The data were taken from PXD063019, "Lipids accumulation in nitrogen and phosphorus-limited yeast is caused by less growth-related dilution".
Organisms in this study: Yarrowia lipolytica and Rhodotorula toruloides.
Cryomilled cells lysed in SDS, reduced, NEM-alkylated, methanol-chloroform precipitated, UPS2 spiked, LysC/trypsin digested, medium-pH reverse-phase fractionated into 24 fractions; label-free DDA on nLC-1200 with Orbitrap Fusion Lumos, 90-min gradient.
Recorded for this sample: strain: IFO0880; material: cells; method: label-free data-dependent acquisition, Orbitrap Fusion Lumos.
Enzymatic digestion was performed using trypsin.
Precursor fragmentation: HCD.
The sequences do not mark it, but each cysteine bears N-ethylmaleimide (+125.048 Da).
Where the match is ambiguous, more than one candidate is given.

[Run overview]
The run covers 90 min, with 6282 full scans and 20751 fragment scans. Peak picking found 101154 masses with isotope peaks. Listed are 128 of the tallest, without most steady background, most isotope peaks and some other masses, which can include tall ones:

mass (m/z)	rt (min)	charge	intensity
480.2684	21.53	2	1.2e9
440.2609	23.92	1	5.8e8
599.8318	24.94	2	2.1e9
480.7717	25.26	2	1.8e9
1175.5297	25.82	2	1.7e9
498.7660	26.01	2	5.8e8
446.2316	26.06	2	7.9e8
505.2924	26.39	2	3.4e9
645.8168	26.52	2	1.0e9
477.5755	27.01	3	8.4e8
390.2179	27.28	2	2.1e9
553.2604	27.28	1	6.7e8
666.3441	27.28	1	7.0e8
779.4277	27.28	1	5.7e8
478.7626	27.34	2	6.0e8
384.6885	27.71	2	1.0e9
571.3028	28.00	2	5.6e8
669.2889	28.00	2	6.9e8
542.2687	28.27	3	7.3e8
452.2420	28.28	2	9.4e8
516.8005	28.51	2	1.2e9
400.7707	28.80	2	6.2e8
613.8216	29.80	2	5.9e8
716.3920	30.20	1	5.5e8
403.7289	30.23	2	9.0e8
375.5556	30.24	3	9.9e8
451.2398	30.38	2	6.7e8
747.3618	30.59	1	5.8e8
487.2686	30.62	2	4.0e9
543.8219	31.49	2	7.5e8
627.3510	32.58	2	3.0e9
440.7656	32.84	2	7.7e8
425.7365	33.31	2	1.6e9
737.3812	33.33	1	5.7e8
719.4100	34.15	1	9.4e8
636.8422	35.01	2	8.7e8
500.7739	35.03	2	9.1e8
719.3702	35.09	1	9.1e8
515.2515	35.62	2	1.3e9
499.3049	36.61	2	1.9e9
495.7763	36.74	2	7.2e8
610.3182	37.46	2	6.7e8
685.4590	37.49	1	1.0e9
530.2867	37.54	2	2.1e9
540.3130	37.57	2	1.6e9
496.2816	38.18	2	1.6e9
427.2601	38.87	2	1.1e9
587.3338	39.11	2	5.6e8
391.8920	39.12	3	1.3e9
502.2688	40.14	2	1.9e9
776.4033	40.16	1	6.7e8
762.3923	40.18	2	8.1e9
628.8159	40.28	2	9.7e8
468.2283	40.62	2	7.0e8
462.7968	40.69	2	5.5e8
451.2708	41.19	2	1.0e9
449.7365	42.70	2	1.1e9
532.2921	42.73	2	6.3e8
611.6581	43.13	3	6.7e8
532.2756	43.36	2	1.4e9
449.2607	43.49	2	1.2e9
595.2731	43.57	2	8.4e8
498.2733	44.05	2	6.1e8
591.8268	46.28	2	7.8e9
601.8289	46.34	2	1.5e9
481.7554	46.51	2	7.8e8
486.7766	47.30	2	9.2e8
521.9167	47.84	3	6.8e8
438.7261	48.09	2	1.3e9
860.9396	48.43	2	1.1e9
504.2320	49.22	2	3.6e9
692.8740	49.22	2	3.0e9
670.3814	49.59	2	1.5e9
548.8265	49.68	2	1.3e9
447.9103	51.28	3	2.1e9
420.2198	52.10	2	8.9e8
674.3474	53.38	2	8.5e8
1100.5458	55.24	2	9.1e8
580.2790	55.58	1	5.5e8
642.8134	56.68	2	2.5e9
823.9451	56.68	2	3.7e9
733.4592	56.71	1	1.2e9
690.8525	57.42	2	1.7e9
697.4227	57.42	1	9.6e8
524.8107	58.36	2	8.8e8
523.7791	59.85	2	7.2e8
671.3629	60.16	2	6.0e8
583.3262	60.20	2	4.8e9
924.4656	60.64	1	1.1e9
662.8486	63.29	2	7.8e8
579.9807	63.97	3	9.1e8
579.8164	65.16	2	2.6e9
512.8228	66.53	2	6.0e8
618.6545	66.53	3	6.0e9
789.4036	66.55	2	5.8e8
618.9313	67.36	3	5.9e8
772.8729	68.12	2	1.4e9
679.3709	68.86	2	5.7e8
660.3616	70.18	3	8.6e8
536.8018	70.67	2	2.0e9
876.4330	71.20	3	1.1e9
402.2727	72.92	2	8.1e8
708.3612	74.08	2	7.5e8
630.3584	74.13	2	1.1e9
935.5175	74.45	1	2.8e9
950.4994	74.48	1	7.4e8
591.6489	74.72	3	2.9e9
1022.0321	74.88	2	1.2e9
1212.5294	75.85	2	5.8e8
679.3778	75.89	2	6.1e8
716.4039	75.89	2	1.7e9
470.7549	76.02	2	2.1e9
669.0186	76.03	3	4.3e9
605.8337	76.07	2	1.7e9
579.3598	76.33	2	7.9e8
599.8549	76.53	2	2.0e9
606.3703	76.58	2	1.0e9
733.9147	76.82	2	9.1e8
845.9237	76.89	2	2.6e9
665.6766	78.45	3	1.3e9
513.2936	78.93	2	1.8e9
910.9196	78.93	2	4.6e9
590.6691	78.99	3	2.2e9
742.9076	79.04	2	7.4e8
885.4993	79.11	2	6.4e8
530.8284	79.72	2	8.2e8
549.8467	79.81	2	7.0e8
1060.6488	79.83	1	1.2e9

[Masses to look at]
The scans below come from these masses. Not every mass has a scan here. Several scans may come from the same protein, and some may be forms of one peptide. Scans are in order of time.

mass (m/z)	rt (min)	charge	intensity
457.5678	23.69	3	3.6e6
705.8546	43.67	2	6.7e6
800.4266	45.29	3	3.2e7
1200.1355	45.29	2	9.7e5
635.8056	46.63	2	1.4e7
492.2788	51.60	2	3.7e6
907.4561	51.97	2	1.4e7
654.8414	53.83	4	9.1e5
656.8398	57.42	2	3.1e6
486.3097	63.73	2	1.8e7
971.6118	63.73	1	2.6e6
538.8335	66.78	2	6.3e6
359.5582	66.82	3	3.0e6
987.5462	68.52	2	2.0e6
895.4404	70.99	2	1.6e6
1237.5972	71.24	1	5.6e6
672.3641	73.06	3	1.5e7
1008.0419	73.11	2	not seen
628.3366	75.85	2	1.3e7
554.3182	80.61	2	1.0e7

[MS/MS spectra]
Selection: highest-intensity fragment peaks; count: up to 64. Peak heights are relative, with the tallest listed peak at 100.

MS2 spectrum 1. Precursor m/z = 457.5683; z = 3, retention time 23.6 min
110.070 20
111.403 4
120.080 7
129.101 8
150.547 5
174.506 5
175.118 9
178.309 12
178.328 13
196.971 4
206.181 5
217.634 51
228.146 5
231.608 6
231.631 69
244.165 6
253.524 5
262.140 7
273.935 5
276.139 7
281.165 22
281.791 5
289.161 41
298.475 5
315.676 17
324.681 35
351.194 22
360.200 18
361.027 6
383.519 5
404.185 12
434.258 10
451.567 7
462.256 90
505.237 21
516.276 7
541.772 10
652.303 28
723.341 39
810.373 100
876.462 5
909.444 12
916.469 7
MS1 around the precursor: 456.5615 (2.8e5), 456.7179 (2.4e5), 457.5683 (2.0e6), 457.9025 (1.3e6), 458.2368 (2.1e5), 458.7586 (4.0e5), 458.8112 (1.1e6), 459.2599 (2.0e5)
Call: RAPHVSAFTDNR
Probability: 0.99
Explained peaks: imm. H (110.070) | imm. F (120.080) | y1 (175.118) | b2 (228.146) | b4^2 (231.631) | b5^2 (281.165) | y2 (289.161) | b6-18^2 (315.676) | b6^2 (324.681) | b7-18^2 (351.194) | b7^2 (360.200) | y3 (404.185) | a4 (434.258) | parent-18^3 (451.567) | b4 (462.256) | y4 (505.237) | b10^2 (541.772) | y5 (652.303) | y6 (723.341) | y7 (810.373) | y8 (909.444)

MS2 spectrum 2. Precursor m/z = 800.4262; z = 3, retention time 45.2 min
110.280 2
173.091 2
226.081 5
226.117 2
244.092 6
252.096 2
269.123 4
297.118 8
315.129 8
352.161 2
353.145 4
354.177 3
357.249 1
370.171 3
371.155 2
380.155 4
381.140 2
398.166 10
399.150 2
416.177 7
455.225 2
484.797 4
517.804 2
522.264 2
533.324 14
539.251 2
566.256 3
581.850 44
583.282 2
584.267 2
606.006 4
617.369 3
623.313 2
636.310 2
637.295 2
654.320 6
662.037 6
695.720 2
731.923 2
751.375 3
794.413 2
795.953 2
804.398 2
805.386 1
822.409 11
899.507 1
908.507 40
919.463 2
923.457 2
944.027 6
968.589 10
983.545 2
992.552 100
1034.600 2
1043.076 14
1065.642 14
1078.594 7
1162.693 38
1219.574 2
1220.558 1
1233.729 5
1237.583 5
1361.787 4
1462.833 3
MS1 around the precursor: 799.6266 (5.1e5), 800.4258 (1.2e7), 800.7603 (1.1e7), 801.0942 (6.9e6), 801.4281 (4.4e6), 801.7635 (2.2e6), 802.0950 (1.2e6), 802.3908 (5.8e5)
Call: ENATPAPQQTGAAPPPASSLRPLK
Probability: 0.99
Explained peaks: int(AT) (173.091) | b2-18 (226.081) | int(PQ) (226.117) | b2 (244.092) | b3-18 (297.118) | b3 (315.129) | int(PQQ) (354.177) | y3 (357.249) | b4-18 (398.166) | b4-17 (399.150) | b4 (416.177) | int(PQQT) (455.225) | y9^2 (484.797) | int(PAPQQ) (522.264) | y10^2 (533.324) | b6-18 (566.256) | y11^2 (581.850) | int(PQQTGA) (583.282) | b6 (584.267) | y12^2 (617.369) | int(PAPQQT) (623.313) | y21^3 (695.720) | y15^2 (731.923) | y16^2 (795.953) | y18-18^2 (899.507) | y18^2 (908.507) | y19^2 (944.027) | y9 (968.589) | y20-18^2 (983.545) | y20^2 (992.552) | y21^2 (1043.076) | y10 (1065.642) | y22^2 (1078.594) | y11 (1162.693) | b13-18 (1219.574) | b13-17 (1220.558) | y12 (1233.729) | b13 (1237.583) | y14 (1361.787) | y15 (1462.833)

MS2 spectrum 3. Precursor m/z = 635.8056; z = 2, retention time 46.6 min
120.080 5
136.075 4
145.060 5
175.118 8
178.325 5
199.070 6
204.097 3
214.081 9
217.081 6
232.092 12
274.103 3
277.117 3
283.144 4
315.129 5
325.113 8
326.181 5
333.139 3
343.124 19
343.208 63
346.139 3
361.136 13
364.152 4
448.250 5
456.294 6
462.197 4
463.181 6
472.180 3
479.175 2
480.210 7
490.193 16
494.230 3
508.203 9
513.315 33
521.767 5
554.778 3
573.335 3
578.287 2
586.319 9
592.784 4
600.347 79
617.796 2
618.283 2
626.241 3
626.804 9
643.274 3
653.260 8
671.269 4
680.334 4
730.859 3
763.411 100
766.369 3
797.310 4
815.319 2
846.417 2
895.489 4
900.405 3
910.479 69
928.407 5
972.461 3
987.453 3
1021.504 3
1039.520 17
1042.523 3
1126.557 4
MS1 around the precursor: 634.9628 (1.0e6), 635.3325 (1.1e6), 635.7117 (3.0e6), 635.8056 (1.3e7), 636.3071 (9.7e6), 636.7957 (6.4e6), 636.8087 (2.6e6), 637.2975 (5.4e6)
Call: SGSEFYSGIPAR
Probability: 0.99
Explained peaks: imm. F (120.080) | imm. Y (136.075) | b2 (145.060) | y1 (175.118) | int(SE-18) (199.070) | a3 (204.097) | b3-18 (214.081) | int(SE) (217.081) | b3 (232.092) | int(GSE) (274.103) | int(EF) (277.117) | y3-17 (326.181) | a4 (333.139) | b4-18 (343.124) | y3 (343.208) | int(SEF-18) (346.139) | b4 (361.136) | int(SEF) (364.152) | y4 (456.294) | a5 (480.210) | b5-18 (490.193) | b5 (508.203) | y5 (513.315) | y10-18^2 (554.778) | y6 (600.347) | parent-18^2 (626.804) | a6 (643.274) | b6-18 (653.260) | b6 (671.269) | y7 (763.411) | b8-18 (797.310) | b8 (815.319) | a9 (900.405) | y8 (910.479) | b9 (928.407) | y9-18 (1021.504) | y9 (1039.520) | y10 (1126.557)

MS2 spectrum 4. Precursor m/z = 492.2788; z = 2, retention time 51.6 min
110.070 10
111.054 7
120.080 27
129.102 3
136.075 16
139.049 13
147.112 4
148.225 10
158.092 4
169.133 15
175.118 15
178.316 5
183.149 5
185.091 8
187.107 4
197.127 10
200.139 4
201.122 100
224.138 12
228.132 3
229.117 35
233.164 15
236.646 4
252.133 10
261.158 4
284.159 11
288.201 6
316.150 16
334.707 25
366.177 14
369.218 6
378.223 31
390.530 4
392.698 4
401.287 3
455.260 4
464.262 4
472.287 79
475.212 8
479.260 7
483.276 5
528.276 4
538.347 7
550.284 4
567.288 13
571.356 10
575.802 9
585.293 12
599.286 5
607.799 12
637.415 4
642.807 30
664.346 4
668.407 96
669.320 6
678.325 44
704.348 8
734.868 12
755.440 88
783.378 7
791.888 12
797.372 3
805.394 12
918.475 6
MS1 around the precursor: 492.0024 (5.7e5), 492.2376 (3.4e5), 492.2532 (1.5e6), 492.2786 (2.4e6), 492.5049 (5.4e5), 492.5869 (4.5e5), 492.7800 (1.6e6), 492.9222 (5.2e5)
Call: DISPVPSIR
Probability: 0.99
Explained peaks: y1-17 (158.092) | int(PV-28) (169.133) | y1 (175.118) | int(SP) (185.091) | int(PV) (197.127) | a2 (201.122) | y4-17^2 (228.132) | b2 (229.117) | y4^2 (236.646) | int(SPV) (284.159) | y2 (288.201) | b3 (316.150) | y6^2 (334.707) | y7-18^2 (369.218) | y7^2 (378.223) | y4-17 (455.260) | y4 (472.287) | parent-18^2 (483.276) | y5 (571.356) | y6 (668.407) | y7 (755.440)

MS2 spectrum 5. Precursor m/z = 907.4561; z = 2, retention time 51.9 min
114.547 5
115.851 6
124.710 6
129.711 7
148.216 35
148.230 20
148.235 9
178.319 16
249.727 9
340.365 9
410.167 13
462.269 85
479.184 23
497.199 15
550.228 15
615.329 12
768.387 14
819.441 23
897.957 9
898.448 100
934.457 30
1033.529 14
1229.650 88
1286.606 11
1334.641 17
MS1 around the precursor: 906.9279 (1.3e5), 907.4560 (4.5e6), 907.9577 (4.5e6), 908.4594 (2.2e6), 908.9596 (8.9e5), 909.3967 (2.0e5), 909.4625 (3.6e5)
Call: QPSNSAPVVDSNGVPAFK
Probability: 0.90
Explained peaks: b4-17 (410.167) | y4 (462.269) | b5-17 (497.199) | y12^2 (615.329) | y8 (819.441) | parent-18^2 (898.448) | y9 (934.457) | y10 (1033.529) | y12 (1229.650) | b14-18 (1334.641)

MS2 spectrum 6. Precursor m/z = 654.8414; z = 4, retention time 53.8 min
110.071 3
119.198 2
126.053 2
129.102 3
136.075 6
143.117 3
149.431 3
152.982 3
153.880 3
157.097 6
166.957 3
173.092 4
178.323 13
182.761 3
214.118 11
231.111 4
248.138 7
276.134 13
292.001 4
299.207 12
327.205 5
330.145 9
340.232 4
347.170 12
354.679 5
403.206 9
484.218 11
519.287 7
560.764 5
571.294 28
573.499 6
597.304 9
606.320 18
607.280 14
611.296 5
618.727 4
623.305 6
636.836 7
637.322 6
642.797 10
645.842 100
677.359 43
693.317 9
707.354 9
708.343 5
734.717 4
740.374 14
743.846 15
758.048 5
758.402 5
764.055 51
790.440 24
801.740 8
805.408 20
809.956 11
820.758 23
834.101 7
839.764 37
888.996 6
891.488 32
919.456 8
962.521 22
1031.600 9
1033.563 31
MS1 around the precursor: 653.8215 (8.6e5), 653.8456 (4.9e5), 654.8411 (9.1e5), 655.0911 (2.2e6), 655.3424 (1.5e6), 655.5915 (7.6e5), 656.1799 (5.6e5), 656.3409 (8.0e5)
Call: VGGIAVRPPPSVTTAYMNPHPGQNR
Probability: 0.99
Explained peaks: imm. H (110.071) | a2 (129.102) | imm. Y (136.075) | b2 (157.097) | b3 (214.118) | a4 (299.207) | b4 (327.205) | y6^2 (354.679) | y7^2 (403.206) | y5 (571.294) | y10^2 (607.280) | y11^2 (642.797) | y12^2 (693.317) | y19^3 (707.354) | y6 (708.343) | y20^3 (740.374) | y13^2 (743.846) | y21^3 (764.055) | y22^3 (801.740) | y7 (805.408) | y23^3 (820.758) | y24^3 (839.764) | y8 (919.456) | b11 (1031.600)

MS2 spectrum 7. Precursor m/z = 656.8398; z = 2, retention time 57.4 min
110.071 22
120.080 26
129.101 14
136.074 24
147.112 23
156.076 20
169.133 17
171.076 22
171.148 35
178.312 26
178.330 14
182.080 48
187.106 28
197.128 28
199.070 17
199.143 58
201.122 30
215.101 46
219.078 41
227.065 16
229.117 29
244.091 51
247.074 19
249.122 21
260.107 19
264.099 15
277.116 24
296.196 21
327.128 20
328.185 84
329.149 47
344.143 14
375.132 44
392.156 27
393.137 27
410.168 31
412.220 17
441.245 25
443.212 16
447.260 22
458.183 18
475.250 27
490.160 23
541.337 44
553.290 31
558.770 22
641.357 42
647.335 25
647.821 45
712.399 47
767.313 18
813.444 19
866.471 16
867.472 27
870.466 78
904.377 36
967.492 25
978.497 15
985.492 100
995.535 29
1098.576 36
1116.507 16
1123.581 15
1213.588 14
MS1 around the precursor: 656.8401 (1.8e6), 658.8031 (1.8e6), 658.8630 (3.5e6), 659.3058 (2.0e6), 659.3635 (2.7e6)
Call: VDIDGTATVLTAH
Probability: 0.99
Explained peaks: imm. H (110.071) | y1 (156.076) | a2 (187.106) | b2 (215.101) | b3 (328.185) | int(DID) (344.143) | y4 (441.245) | b4 (443.212) | y6 (641.357) | y7 (712.399) | y8 (813.444) | y9 (870.466) | y10 (985.492) | y11 (1098.576) | y12 (1213.588)

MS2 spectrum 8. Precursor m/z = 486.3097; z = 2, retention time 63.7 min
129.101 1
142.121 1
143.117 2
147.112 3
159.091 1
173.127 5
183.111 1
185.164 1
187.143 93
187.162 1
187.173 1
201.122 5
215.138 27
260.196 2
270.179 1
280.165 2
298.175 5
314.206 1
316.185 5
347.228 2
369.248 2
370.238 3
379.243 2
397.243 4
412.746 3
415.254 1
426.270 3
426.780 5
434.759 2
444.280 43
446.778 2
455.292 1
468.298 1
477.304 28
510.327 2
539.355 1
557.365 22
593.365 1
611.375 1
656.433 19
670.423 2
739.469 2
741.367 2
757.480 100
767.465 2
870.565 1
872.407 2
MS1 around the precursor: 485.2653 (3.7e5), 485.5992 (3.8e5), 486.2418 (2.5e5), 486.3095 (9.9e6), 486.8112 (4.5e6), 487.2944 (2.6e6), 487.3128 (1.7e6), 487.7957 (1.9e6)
Call: TLTVIPSLK
Probability: 0.99
Explained peaks: y1-18 (129.101) | y1 (147.112) | int(TV-28) (173.127) | int(TV-18) (183.111) | a2 (187.143) | int(TV) (201.122) | b2 (215.138) | y2 (260.196) | y5-18^2 (270.179) | b3-18 (298.175) | int(LTV) (314.206) | b3 (316.185) | y3 (347.228) | y7-18^2 (370.238) | y7^2 (379.243) | b4-18 (397.243) | b4 (415.254) | y4-18 (426.270) | y8-18^2 (426.780) | y4 (444.280) | parent-18^2 (477.304) | b5-18 (510.327) | y5-18 (539.355) | y5 (557.365) | y6 (656.433) | y7-18 (739.469) | y7 (757.480) | y8 (870.565)

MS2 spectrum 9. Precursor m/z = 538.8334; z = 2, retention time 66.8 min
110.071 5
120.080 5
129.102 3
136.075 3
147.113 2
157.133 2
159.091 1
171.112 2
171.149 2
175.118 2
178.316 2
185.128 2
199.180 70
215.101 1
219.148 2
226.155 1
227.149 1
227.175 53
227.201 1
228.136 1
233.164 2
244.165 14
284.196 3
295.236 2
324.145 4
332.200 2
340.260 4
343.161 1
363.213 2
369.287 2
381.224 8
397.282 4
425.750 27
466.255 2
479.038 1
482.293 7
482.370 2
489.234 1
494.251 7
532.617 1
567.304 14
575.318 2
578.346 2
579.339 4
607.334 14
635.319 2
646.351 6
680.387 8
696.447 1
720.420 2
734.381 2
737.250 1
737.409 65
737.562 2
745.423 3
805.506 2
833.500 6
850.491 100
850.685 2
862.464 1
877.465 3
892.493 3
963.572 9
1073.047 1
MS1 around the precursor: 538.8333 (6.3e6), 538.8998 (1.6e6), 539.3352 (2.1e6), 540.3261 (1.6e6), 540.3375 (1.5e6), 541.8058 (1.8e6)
Call: LLLGLWHPK
Probability: 0.99
Explained peaks: imm. H (110.071) | y1-18 (129.102) | y1 (147.113) | imm. W (159.091) | int(LG) (171.112) | a2 (199.180) | y2-18 (226.155) | b2 (227.175) | y2 (244.165) | int(LLG) (284.196) | int(WH) (324.145) | b3 (340.260) | y3-18 (363.213) | a4 (369.287) | y3 (381.224) | b4 (397.282) | y7^2 (425.750) | y8^2 (482.293) | int(GLWH) (494.251) | y4 (567.304) | y5 (680.387) | b6 (696.447) | y6 (737.409) | a7 (805.506) | b7 (833.500) | y7 (850.491) | y8 (963.572)

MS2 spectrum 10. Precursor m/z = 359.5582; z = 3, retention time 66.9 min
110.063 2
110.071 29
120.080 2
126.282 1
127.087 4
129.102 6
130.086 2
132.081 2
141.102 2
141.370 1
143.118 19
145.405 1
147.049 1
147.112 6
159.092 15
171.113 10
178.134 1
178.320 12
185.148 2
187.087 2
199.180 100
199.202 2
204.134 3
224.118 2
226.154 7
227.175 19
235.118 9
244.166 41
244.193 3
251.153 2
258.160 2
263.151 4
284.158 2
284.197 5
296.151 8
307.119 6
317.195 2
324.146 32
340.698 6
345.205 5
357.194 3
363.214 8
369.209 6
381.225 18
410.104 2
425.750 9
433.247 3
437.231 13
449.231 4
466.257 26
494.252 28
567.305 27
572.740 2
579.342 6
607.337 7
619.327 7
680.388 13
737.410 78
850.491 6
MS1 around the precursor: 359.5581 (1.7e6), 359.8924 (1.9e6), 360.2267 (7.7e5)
The same neutral mass as scan 9, at another charge and at about the same time. Recurring here: that scan's y1, y2, y3, y4, y5, y6, y7 and y7^2.
Call: LLLGLWHPK
Probability: 0.99
Explained peaks: imm. H (110.071) | y1-18 (129.102) | y1-17 (130.086) | int(LG-28) (143.118) | y1 (147.112) | imm. W (159.092) | int(LG) (171.113) | a2 (199.180) | y2-18 (226.154) | b2 (227.175) | int(HP) (235.118) | y2 (244.166) | y4^2 (284.158) | int(LLG) (284.197) | int(WH-28) (296.151) | int(WH) (324.146) | y5^2 (340.698) | int(GLW) (357.194) | y3-18 (363.214) | y6^2 (369.209) | y3 (381.225) | y7^2 (425.750) | int(LWH) (437.231) | int(GLWH) (494.252) | y4 (567.305) | y5 (680.388) | y6 (737.410) | y7 (850.491)

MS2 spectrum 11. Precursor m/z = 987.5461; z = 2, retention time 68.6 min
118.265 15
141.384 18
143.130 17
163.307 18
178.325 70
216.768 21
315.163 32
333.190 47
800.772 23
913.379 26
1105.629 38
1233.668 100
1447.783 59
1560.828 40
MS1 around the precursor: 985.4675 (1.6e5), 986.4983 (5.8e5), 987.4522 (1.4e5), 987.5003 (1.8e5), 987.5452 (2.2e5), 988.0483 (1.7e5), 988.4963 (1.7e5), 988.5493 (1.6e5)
Call: NTVVLDVGATSTTATVVAVR
Probability: 0.60
Explained peaks: b3 (315.163) | y11 (1105.629) | y13 (1233.668) | y15 (1447.783)

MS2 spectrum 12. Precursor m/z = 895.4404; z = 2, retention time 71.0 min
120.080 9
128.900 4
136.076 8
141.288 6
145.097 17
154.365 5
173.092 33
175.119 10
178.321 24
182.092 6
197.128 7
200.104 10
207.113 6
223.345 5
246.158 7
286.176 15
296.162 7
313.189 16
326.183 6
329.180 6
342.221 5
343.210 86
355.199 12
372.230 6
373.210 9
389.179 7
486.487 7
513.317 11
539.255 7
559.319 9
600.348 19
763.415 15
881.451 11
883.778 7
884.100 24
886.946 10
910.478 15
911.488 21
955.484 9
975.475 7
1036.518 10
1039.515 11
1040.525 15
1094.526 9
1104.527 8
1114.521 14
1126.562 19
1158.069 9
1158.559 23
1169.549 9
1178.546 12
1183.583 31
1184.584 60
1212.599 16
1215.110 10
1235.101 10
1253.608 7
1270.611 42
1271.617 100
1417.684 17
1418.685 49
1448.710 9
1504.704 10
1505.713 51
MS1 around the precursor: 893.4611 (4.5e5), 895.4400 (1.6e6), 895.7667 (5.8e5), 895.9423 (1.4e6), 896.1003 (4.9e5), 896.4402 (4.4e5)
Compared with scan 3, this peptide measures about 519.27 Da heavier. Recurring here: scan 3's y1, y3, y5, y6, y7, y8, y9 and y10.
Call: TALSFSGSEFYSGIPAR
Probability: 0.99
Explained peaks: imm. F (120.080) | imm. Y (136.076) | a2 (145.097) | b2 (173.092) | y1 (175.119) | y2 (246.158) | b3 (286.176) | y3-17 (326.183) | y3 (343.210) | b4-18 (355.199) | b4 (373.210) | y5 (513.317) | y6 (600.348) | y7 (763.415) | y8 (910.478) | y9 (1039.515) | y10 (1126.562) | y11 (1183.583) | y12 (1270.611) | y13 (1417.684) | y14 (1504.704)

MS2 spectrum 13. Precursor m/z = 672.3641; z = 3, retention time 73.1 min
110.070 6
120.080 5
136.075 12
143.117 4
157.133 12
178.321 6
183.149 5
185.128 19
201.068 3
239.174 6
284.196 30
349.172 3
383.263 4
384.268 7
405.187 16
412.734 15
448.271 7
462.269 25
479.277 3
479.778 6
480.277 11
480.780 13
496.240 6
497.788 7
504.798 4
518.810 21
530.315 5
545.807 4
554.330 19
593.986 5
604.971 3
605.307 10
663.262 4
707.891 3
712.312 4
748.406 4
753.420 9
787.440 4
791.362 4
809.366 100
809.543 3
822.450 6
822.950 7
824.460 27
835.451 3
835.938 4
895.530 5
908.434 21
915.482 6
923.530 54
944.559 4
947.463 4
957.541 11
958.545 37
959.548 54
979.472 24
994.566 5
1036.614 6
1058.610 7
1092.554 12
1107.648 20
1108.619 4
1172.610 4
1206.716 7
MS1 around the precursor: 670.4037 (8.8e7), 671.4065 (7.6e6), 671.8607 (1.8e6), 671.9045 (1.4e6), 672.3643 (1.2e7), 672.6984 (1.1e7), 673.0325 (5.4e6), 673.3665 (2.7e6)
Call: LGRPITDAVLAVPTDFSDK
Probability: 0.99
Explained peaks: imm. F (120.080) | a2 (143.117) | int(LA-28) (157.133) | int(LA) (185.128) | int(AVL) (284.196) | y3 (349.172) | int(VLAV) (383.263) | y7^2 (405.187) | b8^2 (412.734) | b9^2 (462.269) | y4 (496.240) | b10^2 (518.810) | b11^2 (554.330) | int(PTDFSD) (663.262) | y6 (712.312) | b7 (753.420) | y7-18 (791.362) | y7 (809.366) | b8 (824.460) | y16-18^2 (835.938) | a9 (895.530) | y8 (908.434) | b9 (923.530) | y9 (979.472) | b10 (1036.614) | y10 (1092.554) | b11 (1107.648) | b12 (1206.716)

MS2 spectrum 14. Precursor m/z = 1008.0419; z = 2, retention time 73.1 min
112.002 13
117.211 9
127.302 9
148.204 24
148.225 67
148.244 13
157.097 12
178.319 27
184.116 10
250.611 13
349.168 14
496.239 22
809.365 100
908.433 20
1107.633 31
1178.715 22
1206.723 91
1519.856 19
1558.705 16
Same neutral mass as scan 13, in a different charge state and at about the same time. Shared peaks include scan 13's b11, b12, y3, y4, y7 and y8.
Call: LGRPITDAVLAVPTDFSDK
Probability: 0.60
Explained peaks: y3 (349.168) | y4 (496.239) | y7 (809.365) | y8 (908.433) | b11 (1107.633) | a12 (1178.715) | b12 (1206.723) | b15 (1519.856)

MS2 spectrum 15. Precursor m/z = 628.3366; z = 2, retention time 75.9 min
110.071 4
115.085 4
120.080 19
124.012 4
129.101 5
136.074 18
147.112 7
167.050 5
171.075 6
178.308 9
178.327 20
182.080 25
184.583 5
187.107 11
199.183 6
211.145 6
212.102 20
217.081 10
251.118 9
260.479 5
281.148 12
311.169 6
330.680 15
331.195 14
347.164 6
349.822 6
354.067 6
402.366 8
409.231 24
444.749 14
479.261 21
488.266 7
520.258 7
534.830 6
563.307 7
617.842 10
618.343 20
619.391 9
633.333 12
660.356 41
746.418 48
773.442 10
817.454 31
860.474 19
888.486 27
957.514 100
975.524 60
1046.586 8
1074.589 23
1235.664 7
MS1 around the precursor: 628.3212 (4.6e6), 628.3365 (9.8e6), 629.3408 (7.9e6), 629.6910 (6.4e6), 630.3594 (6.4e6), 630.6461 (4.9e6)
Call: TRFDLLAASVY
Probability: 0.99
Explained peaks: imm. F (120.080) | imm. Y (136.074) | y1 (182.080) | int(SV) (187.107) | y2 (281.148) | b7^2 (409.231) | b8^2 (444.749) | b9-18^2 (479.261) | b9^2 (488.266) | b5 (633.333) | b6 (746.418) | b7 (817.454) | b8 (888.486) | b9-18 (957.514) | b9 (975.524) | b10 (1074.589)

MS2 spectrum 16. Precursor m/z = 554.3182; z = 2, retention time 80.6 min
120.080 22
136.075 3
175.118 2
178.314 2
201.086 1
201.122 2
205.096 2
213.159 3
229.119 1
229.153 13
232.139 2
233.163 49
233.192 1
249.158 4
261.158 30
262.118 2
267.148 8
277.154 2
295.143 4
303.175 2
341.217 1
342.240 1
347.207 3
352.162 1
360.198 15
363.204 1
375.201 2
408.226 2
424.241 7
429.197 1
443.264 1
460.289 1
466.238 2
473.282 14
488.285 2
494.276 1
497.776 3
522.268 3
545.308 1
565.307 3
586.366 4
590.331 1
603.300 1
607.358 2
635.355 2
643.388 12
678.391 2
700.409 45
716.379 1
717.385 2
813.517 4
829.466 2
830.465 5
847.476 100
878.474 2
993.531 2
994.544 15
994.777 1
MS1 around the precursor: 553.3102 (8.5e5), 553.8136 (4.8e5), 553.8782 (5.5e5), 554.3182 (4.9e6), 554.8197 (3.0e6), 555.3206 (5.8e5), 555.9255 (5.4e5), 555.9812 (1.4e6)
Call: IFFGGLLGAGR
Probability: 0.99
Explained peaks: imm. F (120.080) | y1 (175.118) | int(FG) (205.096) | y2 (232.139) | a2 (233.163) | b2 (261.158) | int(FGG) (262.118) | int(FF-28) (267.148) | int(FF) (295.143) | y3 (303.175) | int(GGLL) (341.217) | int(FFG) (352.162) | y4 (360.198) | int(FGGL) (375.201) | b3 (408.226) | y9^2 (424.241) | y5 (473.282) | a5 (494.276) | y10^2 (497.776) | b5 (522.268) | parent-18^2 (545.308) | y6 (586.366) | a6 (607.358) | b6 (635.355) | y7 (643.388) | y8 (700.409) | y9 (847.476) | y10 (994.544)

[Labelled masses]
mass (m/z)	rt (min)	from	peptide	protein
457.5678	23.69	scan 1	RAPHVSAFTDNR	Proteophosphoglycan ppg4 (A0A0K3C508)
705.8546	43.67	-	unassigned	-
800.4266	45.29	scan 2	ENATPAPQQTGAAPPPASSLRPLK	WD40-repeat-containing domain protein (A0A2T0A4U2)
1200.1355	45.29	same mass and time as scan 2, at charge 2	ENATPAPQQTGAAPPPASSLRPLK	WD40-repeat-containing domain protein (A0A2T0A4U2)
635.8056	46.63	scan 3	SGSEFYSGIPAR	Hsp70 protein-domain containing protein (A0A0K3CBG2)
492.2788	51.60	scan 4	DISPVPSIR	Proteophosphoglycan ppg4 (A0A0K3C508)
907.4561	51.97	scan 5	QPSNSAPVVDSNGVPAFK	Hsp70 protein-domain containing protein (A0A0K3CBG2)
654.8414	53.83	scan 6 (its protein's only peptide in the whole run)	VGGIAVRPPPSVTTAYMNPHPGQNR	BY PROTMAP: gi|472583454|gb|EMS21087.1| RRM domain-containing protein [Rhodosporidium toruloides NP11] gi|647396813|emb|CDR39386.1| RHTO0S04e04610g1_1 [Rhodosporidium toruloides] (A0A0K3CJX6) (rests on one peptide)
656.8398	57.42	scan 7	VDIDGTATVLTAH	Hsp70 protein-domain containing protein (A0A0K3CBG2)
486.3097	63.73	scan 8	TLTVIPSLK	WD40-repeat-containing domain protein (A0A2T0A4U2)
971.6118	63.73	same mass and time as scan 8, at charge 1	TLTVIPSLK	WD40-repeat-containing domain protein (A0A2T0A4U2)
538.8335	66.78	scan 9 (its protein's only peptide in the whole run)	LLLGLWHPK	BY PROTMAP: gi|472584436|gb|EMS22030.1| glycerophosphoryl diester phosphodiesterase [Rhodosporidium toruloides NP11] gi|647395225|emb|CDR36482.1| RHTO0S02e02784g1_1 [Rhodosporidium toruloides] (A0A0K3CVV1) (rests on one peptide)
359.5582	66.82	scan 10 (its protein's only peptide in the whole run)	LLLGLWHPK	BY PROTMAP: gi|472584436|gb|EMS22030.1| glycerophosphoryl diester phosphodiesterase [Rhodosporidium toruloides NP11] gi|647395225|emb|CDR36482.1| RHTO0S02e02784g1_1 [Rhodosporidium toruloides] (A0A0K3CVV1) (rests on one peptide)
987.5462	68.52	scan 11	NTVVLDVGATSTTATVVAVR (uncertain)	Hsp70 protein-domain containing protein (A0A0K3CBG2), if the peptide is right
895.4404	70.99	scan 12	TALSFSGSEFYSGIPAR	Hsp70 protein-domain containing protein (A0A0K3CBG2)
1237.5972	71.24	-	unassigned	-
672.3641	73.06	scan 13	LGRPITDAVLAVPTDFSDK	Hsp70 protein-domain containing protein (A0A0K3CBG2)
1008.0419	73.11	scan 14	LGRPITDAVLAVPTDFSDK (uncertain)	Hsp70 protein-domain containing protein (A0A0K3CBG2), if the peptide is right
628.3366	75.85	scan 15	TRFDLLAASVY	Hsp70 protein-domain containing protein (A0A0K3CBG2)
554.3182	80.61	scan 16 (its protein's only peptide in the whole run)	IFFGGLLGAGR	Secretory pathway protein Sec39-domain containing protein (A0A2T0AG03) (rests on one peptide)

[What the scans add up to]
- Scans 1 and 4: 2 peptides of Proteophosphoglycan ppg4 (FGENESH: predicted gene_1.600, A0A0K3C508). These scans cover residues 688-699 and 819-827 of its 974 residues.
- Scans 2 and 8: 2 peptides of WD40-repeat-containing domain protein (AAT19DRAFT_15766, A0A2T0A4U2). These scans cover residues 137-145 and 184-207 of its 487 residues.
- Scans 3, 5, 7, 12, 13 and 15: 6 peptides of Hsp70 protein-domain containing protein (FGENESH: predicted gene_3.284, A0A0K3CBG2). These scans cover residues 82-98, 128-158, 176-194 and 349-359 of its 627 residues. Scans 11 and 14 may belong here too.